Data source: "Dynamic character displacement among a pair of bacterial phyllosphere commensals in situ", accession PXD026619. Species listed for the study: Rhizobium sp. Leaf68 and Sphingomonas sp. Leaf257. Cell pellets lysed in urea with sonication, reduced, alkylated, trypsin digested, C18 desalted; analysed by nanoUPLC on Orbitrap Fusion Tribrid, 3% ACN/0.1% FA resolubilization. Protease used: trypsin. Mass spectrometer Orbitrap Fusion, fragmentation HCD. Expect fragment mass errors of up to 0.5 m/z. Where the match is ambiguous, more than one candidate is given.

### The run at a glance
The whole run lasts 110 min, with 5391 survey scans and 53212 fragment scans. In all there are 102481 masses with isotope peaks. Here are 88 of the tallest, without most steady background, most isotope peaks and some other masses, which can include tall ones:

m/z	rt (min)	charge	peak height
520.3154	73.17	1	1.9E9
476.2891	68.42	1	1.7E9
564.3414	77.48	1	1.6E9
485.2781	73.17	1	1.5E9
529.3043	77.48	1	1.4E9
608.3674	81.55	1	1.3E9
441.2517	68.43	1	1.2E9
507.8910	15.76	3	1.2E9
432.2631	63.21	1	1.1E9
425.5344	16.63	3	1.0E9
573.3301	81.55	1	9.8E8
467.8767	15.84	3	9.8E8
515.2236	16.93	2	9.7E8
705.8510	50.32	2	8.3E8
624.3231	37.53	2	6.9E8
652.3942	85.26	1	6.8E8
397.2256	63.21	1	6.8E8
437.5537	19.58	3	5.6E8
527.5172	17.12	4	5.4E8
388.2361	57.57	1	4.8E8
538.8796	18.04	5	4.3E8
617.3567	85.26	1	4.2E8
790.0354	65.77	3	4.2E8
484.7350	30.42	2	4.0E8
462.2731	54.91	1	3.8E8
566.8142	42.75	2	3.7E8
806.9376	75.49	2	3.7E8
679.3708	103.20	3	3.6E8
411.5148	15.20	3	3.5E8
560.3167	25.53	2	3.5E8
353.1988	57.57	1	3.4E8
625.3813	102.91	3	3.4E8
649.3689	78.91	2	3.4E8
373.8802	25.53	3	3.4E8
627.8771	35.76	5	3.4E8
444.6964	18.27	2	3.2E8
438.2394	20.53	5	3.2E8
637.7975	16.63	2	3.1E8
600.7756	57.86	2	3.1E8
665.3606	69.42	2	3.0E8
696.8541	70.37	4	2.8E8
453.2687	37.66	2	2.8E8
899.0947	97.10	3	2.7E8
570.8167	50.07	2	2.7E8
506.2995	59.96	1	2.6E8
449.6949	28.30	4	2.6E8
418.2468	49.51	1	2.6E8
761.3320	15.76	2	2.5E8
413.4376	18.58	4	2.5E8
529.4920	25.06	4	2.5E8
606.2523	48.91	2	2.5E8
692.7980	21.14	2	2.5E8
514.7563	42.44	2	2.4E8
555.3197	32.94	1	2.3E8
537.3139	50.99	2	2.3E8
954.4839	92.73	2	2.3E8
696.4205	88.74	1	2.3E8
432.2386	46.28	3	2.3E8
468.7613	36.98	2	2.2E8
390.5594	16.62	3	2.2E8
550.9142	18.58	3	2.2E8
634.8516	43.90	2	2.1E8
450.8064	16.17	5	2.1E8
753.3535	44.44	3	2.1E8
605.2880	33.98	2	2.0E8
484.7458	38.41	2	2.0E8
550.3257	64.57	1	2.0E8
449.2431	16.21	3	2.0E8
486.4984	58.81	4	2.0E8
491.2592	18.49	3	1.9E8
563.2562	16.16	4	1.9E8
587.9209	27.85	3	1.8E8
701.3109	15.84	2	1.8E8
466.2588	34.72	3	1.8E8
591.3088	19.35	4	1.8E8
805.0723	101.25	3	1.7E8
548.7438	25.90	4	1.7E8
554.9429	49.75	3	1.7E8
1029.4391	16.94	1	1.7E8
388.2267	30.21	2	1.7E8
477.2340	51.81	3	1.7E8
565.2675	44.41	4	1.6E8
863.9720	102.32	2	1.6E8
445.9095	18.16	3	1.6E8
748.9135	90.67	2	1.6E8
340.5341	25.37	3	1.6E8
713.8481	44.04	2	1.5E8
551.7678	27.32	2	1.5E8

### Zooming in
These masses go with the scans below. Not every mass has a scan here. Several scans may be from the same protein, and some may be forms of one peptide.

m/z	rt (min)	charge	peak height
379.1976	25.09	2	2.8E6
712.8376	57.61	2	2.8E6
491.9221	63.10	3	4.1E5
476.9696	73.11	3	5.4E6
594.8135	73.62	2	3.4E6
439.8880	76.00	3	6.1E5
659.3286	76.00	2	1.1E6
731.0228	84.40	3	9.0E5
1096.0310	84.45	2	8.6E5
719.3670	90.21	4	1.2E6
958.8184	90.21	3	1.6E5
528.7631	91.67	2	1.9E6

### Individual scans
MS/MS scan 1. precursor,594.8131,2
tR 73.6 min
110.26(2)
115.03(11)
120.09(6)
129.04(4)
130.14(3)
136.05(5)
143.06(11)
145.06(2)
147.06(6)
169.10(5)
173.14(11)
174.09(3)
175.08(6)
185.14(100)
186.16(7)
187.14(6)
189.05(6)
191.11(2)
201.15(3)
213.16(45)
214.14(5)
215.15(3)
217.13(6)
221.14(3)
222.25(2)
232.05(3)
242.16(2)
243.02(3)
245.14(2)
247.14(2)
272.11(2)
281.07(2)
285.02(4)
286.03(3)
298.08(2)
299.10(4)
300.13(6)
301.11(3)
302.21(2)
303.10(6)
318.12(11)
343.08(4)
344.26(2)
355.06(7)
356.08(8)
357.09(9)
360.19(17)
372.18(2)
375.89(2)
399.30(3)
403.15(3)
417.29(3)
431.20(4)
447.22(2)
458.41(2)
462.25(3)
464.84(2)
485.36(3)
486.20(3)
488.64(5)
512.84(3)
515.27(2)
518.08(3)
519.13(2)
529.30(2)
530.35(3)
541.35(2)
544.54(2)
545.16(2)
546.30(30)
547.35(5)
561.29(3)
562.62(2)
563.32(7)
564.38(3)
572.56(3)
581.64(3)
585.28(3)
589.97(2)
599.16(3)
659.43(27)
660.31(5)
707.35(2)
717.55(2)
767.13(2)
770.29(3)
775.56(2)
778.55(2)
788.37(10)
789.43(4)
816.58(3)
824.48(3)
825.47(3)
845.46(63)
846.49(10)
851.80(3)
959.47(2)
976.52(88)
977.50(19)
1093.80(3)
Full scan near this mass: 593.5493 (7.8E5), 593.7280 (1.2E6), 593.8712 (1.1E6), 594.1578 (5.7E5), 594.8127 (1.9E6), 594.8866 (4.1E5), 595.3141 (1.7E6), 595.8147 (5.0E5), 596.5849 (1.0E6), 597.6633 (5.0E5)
Fragment matches: y1 at 175.08; y2 at 303.10; y3 at 360.19; y4 at 546.30; y5 at 659.43; y6 at 788.37; y7 at 845.46; y8 at 976.52; b2 at 213.16; b3 at 344.26; b5 at 530.35; y4-NH3 at 529.30; y8-NH3 at 959.47; a2 at 185.14; y4 13C at 547.35; y5 13C at 660.31; y6 13C at 789.43; y7 13C at 846.49; y8 13C at 977.50
Peptide matches: {"VIMGELWGQR": 0.99}
From: a variant or close relative of Pirin (NS319_00660, A0A147I9D0, Sphingomonas sanguinis)

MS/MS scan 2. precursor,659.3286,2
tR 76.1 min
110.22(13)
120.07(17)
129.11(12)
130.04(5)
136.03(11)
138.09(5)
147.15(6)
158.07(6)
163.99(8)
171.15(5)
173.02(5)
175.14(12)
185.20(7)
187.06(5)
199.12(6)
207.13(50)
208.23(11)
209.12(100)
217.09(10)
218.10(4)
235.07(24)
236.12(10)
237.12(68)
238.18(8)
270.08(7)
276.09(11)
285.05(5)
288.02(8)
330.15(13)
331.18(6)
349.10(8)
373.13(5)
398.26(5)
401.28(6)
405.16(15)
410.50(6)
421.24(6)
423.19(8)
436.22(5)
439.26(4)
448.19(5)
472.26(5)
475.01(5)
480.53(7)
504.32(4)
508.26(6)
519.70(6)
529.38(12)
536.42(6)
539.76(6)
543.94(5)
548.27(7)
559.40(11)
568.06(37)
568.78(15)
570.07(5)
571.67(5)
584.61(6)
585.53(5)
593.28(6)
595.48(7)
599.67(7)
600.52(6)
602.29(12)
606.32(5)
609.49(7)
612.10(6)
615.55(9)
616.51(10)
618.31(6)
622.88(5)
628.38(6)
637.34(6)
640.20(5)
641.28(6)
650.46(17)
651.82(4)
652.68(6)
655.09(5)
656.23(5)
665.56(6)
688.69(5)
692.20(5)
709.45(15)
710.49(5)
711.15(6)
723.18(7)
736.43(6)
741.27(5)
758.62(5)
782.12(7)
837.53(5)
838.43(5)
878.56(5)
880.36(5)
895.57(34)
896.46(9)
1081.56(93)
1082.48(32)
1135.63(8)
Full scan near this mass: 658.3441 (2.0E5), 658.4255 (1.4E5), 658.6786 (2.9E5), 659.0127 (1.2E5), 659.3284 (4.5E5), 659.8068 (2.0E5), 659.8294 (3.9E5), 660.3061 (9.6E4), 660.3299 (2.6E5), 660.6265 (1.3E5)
Fragment matches: y1 at 175.14; y3 at 349.10; y6 at 709.45; y7 at 895.57; y8 at 1081.56; b2 at 237.12; b3 at 423.19; b3-H2O at 405.16; a2 at 209.12; precursor-H2O^2 at 650.46; immonium F at 120.07; y6 13C at 710.49; y7 13C at 896.46; y8 13C at 1082.48
Peptide matches: {"HVWWNFVSSR": 0.99}
From: Pirin (NS319_00660, A0A147I9D0, Sphingomonas sanguinis)

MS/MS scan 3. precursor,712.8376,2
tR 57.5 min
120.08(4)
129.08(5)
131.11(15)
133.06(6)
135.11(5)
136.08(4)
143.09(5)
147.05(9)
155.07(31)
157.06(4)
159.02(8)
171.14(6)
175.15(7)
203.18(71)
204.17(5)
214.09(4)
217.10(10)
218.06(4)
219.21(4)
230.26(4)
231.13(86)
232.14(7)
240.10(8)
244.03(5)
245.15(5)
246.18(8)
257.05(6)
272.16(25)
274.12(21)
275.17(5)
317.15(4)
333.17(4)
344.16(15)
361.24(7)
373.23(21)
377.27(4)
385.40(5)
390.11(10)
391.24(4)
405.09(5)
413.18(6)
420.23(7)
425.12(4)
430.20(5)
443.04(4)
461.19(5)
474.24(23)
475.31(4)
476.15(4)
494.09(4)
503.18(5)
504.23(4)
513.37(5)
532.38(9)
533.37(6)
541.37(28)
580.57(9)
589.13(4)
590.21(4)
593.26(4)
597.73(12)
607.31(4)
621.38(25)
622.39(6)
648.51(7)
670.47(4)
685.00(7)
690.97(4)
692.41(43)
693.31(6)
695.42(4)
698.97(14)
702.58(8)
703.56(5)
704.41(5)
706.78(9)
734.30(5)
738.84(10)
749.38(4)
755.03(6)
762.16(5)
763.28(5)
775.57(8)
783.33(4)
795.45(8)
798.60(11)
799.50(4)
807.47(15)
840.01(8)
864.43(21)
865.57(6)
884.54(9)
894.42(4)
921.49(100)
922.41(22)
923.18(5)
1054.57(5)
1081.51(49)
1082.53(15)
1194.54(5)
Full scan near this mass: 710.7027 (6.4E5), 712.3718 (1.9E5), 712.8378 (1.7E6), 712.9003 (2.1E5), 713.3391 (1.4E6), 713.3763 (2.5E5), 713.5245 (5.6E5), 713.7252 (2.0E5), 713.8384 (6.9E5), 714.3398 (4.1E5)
Fragment matches: y1 at 175.15; y2 at 272.16; y3 at 373.23; y4 at 474.24; y5 at 621.38; y6 at 692.41; y7 at 807.47; y8 at 864.43; y9 at 921.49; y10 at 1081.51; y10^2 at 541.37; y11 at 1194.54; y11^2 at 597.73; b2 at 231.13; b3 at 344.16; y10-H2O^2 at 532.38; a2 at 203.18; immonium F at 120.08; y4 13C at 475.31; y5 13C at 622.39; y6 13C at 693.31; y8 13C at 865.57; y9 13C at 922.41; y10 13C at 1082.53
Peptide matches: {"VMLC(cam)GGDAFTTPR": 0.99}
From: Pirin (NS319_00660, A0A147I9D0, Sphingomonas sanguinis)

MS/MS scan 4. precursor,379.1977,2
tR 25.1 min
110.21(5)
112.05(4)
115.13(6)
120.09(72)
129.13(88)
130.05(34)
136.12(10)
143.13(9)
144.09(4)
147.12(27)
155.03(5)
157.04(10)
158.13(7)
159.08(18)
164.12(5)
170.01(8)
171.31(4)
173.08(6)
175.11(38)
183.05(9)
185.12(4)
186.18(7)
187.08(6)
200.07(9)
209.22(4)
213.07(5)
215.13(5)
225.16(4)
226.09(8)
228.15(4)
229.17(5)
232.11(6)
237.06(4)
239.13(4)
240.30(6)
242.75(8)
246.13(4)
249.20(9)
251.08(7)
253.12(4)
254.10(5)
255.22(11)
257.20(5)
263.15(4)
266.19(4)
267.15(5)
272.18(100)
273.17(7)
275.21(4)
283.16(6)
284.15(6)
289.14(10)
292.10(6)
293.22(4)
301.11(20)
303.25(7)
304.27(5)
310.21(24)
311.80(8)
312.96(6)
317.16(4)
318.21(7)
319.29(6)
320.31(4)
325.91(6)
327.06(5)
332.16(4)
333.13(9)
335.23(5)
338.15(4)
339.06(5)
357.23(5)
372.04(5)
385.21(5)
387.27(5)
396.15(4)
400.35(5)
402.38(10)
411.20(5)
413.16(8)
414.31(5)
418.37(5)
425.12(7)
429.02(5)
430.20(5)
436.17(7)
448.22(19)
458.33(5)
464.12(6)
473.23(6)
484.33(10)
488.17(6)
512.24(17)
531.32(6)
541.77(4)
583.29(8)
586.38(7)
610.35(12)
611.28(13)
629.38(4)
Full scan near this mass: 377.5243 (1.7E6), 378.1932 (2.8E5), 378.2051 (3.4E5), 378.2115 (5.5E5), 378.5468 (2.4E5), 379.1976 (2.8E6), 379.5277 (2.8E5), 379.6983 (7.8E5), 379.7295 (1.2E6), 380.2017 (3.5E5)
Fragment matches: none
Peptide matches: unknown

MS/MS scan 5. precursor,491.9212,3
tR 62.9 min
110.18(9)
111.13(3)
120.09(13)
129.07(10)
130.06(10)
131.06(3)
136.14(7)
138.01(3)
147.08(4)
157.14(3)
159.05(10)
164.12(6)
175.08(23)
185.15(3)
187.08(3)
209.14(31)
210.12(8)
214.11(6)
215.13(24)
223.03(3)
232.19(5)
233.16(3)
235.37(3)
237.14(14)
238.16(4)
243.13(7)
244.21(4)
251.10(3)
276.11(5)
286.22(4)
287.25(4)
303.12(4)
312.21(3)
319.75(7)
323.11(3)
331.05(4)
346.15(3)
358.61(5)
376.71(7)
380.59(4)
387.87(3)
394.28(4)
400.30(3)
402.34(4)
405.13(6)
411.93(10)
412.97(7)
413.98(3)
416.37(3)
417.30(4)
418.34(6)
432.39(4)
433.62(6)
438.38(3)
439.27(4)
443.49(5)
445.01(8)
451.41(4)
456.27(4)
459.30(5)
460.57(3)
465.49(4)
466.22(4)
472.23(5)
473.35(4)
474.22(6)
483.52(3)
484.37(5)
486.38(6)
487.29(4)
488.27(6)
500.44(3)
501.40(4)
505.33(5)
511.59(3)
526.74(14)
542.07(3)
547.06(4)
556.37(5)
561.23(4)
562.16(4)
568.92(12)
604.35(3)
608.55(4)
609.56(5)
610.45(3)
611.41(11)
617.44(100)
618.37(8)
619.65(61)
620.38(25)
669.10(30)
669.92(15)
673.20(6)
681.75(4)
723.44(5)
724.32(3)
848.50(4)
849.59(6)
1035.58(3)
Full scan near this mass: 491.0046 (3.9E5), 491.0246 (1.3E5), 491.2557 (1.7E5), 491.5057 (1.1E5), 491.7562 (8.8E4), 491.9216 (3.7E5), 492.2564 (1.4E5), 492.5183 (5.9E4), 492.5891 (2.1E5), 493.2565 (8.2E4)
Relative to scan 2, the neutral mass is about 156.10 Da heavier. Shared peaks include scan 2's b2 and y1. Moved by the same mass: scan 2's y3 to 505.33 (y4 here).
Fragment matches: y1 at 175.08; y3 at 418.34; y4 at 505.33; y5 at 604.35; y8^2 at 526.74; y9^2 at 619.65; y10^2 at 669.10; b2 at 237.14; b5 at 723.44; a2 at 209.14; immonium F at 120.09; immonium W at 159.05
Peptide matches: {"HVWWNFVSSRR": 0.99}
From: Pirin (NS319_00660, A0A147I9D0, Sphingomonas sanguinis)

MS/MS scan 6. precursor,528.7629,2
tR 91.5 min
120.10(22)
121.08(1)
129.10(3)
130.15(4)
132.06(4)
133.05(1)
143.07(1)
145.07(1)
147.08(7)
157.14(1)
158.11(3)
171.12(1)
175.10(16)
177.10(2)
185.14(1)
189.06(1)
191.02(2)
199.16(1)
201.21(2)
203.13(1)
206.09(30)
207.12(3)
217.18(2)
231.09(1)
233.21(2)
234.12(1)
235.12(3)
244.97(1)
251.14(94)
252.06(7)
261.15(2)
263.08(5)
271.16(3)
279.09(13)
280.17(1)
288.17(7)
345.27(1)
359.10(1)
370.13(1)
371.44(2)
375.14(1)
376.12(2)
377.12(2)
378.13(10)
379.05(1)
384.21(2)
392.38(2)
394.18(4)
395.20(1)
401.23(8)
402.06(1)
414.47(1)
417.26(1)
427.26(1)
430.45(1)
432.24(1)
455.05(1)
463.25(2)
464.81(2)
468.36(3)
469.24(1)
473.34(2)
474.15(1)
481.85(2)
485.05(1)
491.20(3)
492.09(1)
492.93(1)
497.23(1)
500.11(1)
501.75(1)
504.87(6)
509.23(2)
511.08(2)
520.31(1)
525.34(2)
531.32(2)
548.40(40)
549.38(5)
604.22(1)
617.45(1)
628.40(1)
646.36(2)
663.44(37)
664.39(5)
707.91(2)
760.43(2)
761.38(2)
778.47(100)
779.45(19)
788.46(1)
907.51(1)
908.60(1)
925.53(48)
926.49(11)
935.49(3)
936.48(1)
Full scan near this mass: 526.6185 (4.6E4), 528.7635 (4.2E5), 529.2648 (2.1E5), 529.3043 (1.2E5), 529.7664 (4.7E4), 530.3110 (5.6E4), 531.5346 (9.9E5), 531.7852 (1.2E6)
Fragment matches: y1 at 175.10; y2 at 288.17; y3 at 401.23; y4 at 548.40; y5 at 663.44; y6 at 778.47; y7 at 925.53; b2 at 279.09; b3 at 394.18; b4 at 509.23; y1-NH3 at 158.11; y2-NH3 at 271.16; y3-NH3 at 384.21; y4-NH3 at 531.32; b4-H2O at 491.20; a2 at 251.14; immonium F at 120.10; b3 13C at 395.20; y3 13C at 402.06; b4-H2O 13C at 492.09; y4 13C at 549.38; y5 13C at 664.39; y6 13C at 779.45; y7 13C at 926.49
Peptide matches: {"MFDDFLLR": 0.99}
From: Pirin (NS319_00660, A0A147I9D0, Sphingomonas sanguinis)

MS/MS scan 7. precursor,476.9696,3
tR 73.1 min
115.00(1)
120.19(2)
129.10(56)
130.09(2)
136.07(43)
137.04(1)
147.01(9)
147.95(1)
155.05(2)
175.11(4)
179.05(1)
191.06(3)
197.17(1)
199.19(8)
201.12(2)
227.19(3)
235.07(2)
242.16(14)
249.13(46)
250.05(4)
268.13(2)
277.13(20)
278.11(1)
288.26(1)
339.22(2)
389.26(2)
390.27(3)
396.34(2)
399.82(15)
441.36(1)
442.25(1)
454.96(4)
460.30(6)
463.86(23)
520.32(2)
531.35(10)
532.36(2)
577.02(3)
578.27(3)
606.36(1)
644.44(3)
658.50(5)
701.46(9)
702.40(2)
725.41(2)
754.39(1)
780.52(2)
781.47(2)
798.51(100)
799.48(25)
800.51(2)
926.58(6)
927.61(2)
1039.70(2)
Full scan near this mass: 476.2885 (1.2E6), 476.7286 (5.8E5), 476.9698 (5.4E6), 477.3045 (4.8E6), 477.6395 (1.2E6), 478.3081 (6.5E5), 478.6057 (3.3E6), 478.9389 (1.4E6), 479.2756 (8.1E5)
Fragment matches: y1 at 175.11; y2 at 288.26; y3 at 389.26; y4 at 460.30; y5 at 531.35; y6 at 644.44; y7 at 701.46; y8 at 798.51; y8^2 at 399.82; y9 at 926.58; y9^2 at 463.86; y10 at 1039.70; y10^2 at 520.32; y11^2 at 577.02; y12^2 at 658.50; b2 at 277.13; b3 at 390.27; y8-NH3 at 781.47; y9-H2O^2 at 454.96; a2 at 249.13; immonium Y at 136.07; y5 13C at 532.36; y7 13C at 702.40; y8 13C at 799.48; y9 13C at 927.61
Peptide matches: {"LYILKPGIAATLR": 0.99}
From: Pirin (NS319_00660, A0A147I9D0, Sphingomonas sanguinis)

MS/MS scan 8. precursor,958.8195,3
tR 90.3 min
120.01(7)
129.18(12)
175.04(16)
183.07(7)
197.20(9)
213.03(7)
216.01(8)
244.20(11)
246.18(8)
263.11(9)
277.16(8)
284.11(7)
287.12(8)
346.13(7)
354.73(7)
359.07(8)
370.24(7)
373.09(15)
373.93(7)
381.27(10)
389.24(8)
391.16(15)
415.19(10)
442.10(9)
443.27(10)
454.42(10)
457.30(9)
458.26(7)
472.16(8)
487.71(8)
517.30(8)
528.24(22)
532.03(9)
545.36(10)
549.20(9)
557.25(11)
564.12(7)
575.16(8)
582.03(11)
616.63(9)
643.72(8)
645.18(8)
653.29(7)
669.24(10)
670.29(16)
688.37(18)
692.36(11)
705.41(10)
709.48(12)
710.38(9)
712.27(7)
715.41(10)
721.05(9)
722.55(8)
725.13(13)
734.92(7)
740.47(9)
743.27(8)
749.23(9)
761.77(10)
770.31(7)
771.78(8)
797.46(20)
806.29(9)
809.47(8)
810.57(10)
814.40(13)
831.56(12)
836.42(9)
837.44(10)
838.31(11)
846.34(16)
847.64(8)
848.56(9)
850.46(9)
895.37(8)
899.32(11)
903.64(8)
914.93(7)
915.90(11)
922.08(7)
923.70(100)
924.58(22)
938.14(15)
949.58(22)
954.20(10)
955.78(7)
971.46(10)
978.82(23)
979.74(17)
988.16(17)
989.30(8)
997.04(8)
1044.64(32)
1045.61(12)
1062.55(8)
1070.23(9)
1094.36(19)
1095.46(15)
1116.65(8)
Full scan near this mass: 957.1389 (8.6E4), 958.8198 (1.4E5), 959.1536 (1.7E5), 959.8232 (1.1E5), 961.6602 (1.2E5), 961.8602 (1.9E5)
Fragment matches: y3 at 391.16; y4 at 528.24; y6 at 740.47; y7 at 797.46; y10 at 1062.55; y16^2 at 846.34; y18^2 at 923.70; y19^2 at 988.16; y20^2 at 1044.64; y21^2 at 1094.36; b6 at 575.16; b7 at 688.37; y2-NH3 at 287.12; b6-H2O at 557.25; b7-H2O at 670.29; y1 or a2 at 175.04; b4 or y3-H2O at 373.09
Peptide matches: {"DSLGSDLVIEPGAVNLMTAGHGIVHSER": 0.99}
From: Pirin (NS319_00660, A0A147I9D0, Sphingomonas sanguinis)

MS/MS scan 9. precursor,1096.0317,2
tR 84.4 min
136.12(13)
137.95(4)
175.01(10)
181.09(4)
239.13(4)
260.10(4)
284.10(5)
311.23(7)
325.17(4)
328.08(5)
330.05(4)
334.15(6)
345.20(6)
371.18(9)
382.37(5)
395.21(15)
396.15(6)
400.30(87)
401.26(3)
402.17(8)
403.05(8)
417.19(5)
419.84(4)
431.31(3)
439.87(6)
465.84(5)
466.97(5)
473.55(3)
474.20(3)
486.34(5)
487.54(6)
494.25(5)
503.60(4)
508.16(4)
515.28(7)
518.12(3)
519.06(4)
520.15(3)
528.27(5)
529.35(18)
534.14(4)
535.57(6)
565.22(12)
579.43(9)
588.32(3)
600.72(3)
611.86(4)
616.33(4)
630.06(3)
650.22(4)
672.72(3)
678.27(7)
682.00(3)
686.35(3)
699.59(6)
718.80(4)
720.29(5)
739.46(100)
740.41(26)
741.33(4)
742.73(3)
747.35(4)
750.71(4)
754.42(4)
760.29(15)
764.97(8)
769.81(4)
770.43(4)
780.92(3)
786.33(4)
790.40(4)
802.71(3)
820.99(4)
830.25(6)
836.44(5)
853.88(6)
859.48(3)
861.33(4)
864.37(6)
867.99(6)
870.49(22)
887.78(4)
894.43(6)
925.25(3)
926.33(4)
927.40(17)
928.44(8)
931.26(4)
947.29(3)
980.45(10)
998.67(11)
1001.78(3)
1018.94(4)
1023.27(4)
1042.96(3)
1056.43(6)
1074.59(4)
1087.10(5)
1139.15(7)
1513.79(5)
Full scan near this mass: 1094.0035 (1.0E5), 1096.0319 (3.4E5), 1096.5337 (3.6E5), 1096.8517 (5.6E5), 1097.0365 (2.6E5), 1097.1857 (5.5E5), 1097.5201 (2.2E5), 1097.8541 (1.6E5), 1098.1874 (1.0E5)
Fragment matches: y1 at 175.01; y3 at 400.30; y4 at 529.35; y6 at 739.46; y7 at 870.49; y8 at 927.40; y9 at 1056.43; y14 at 1513.79; b3 at 334.15; b4 at 494.25; b5 at 565.22; b6 at 678.27; b8 at 864.37; a6 at 650.22; a8 at 836.44; immonium Y at 136.12; y3 13C at 401.26; y6 13C at 740.41; y8 13C at 928.44
Peptide matches: {"AVYC(cam)ALGEASLEGMPLEPQR": 0.99}
From: Pirin (NS319_00660, A0A147I9D0, Sphingomonas sanguinis)

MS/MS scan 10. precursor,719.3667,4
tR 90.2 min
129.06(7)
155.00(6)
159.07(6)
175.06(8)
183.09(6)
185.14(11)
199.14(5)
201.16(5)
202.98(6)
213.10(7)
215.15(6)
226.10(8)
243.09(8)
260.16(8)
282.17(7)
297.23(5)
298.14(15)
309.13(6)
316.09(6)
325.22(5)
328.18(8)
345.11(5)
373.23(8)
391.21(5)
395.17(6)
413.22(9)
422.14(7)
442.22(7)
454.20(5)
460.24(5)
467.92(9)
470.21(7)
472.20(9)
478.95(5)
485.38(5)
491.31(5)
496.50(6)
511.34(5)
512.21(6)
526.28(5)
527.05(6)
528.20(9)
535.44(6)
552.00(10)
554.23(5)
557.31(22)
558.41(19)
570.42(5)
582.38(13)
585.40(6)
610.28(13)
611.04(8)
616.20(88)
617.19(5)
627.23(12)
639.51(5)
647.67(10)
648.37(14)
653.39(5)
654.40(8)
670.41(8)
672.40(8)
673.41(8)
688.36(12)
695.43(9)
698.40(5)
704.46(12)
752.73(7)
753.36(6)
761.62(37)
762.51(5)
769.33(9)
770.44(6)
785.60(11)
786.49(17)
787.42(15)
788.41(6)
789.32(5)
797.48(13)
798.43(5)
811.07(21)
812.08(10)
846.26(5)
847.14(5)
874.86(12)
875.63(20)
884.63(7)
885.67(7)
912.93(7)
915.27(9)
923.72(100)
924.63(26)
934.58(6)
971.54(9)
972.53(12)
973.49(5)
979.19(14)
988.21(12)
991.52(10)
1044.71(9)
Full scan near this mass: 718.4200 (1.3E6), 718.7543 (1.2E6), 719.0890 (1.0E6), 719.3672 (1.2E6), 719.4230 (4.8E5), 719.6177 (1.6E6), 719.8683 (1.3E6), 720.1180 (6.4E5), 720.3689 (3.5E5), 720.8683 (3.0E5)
The same neutral mass as scan 8, in a different charge state and at about the same time. The peaks in common include scan 8's b7, y3, y4, y7, y18^2, y19^2 and y20^2.
Fragment matches: y3 at 391.21; y4 at 528.20; y5 at 627.23; y7 at 797.48; y8 at 934.58; y8^2 at 467.92; y9 at 991.52; y11^2 at 582.38; y13^2 at 704.46; y14^2 at 761.62; y15^2 at 811.07; y17^2 at 874.86; y18^2 at 923.72; y18^3 at 616.20; y19^2 at 988.21; y20^2 at 1044.71; b2 at 202.98; b3 at 316.09; b4 at 373.23; b5 at 460.24; b7 at 688.36; y19-H2O^2 at 979.19; b2-H2O at 185.14; b3-H2O at 298.14; b5-H2O at 442.22; b6-H2O at 557.31; b8-H2O at 769.33; y1 or a2 at 175.06; y5-NH3 or y18-H2O^3 at 610.28; b8-H2O 13C at 770.44; y7 13C at 798.43
Peptide matches: {"DSLGSDLVIEPGAVNLMTAGHGIVHSER": 0.99}
From: Pirin (NS319_00660, A0A147I9D0, Sphingomonas sanguinis)

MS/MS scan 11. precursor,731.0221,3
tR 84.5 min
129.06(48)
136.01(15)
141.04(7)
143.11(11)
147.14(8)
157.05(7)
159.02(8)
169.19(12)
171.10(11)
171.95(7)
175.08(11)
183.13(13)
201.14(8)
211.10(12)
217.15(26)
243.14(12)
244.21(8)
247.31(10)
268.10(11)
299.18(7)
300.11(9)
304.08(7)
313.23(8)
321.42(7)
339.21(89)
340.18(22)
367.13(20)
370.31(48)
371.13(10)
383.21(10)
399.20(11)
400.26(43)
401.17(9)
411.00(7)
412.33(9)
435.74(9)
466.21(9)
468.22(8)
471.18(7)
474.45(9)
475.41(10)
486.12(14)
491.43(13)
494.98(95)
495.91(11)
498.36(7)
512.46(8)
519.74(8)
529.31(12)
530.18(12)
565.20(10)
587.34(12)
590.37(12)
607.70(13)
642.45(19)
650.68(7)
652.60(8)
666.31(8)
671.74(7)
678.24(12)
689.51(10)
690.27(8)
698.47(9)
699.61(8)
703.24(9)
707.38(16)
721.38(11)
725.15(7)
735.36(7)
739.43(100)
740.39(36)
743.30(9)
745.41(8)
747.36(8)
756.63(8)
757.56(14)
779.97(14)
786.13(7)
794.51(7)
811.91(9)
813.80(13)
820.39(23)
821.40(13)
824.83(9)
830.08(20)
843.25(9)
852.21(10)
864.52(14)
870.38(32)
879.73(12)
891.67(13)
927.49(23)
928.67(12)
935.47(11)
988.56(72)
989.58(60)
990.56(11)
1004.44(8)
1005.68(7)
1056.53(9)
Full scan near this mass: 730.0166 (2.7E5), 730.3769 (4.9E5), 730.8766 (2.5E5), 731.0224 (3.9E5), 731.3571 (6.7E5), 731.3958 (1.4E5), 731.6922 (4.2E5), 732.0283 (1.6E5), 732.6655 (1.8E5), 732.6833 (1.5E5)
The same neutral mass as scan 9, at another charge and at about the same time. Recurring here: scan 9's b5, y1, y3, y4, y6, y7, y8 and y9.
Fragment matches: y1 at 175.08; y3 at 400.26; y4 at 529.31; y5 at 642.45; y6 at 739.43; y6^2 at 370.31; y7 at 870.38; y7^2 at 435.74; y8 at 927.49; y9 at 1056.53; y14^2 at 757.56; b2 at 171.10; b5 at 565.20; b7 at 735.36; b9 at 935.47; y1-H2O at 157.05; y3-NH3 at 383.21; y6-H2O at 721.38; b10-H2O at 1004.44; a2 at 143.11; a4 at 466.21; a7 at 707.38; immonium Y at 136.01; y3 13C at 401.17; y6 13C at 740.39; y8 13C at 928.67
Peptide matches: {"AVYC(cam)ALGEASLEGMPLEPQR": 0.99}
From: Pirin (NS319_00660, A0A147I9D0, Sphingomonas sanguinis)

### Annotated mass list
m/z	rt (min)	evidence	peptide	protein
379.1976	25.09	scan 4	unlabelled	-
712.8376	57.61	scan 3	VMLC(cam)GGDAFTTPR	Pirin (A0A147I9D0)
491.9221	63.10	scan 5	HVWWNFVSSRR	Pirin (A0A147I9D0)
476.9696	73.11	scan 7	LYILKPGIAATLR	Pirin (A0A147I9D0)
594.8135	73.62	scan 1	VIMGELWGQR	a variant or close relative of Pirin (A0A147I9D0)
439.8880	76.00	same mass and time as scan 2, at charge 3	HVWWNFVSSR	Pirin (A0A147I9D0)
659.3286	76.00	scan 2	HVWWNFVSSR	Pirin (A0A147I9D0)
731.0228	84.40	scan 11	AVYC(cam)ALGEASLEGMPLEPQR	Pirin (A0A147I9D0)
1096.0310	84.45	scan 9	AVYC(cam)ALGEASLEGMPLEPQR	Pirin (A0A147I9D0)
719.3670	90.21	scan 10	DSLGSDLVIEPGAVNLMTAGHGIVHSER	Pirin (A0A147I9D0)
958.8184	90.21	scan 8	DSLGSDLVIEPGAVNLMTAGHGIVHSER	Pirin (A0A147I9D0)
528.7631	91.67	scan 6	MFDDFLLR	Pirin (A0A147I9D0)

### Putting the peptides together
- Scans 1, 2, 3, 5, 6, 7, 8, 9, 10 and 11: 8 peptides of Pirin (NS319_00660, A0A147I9D0, Sphingomonas sanguinis) or of its close relatives.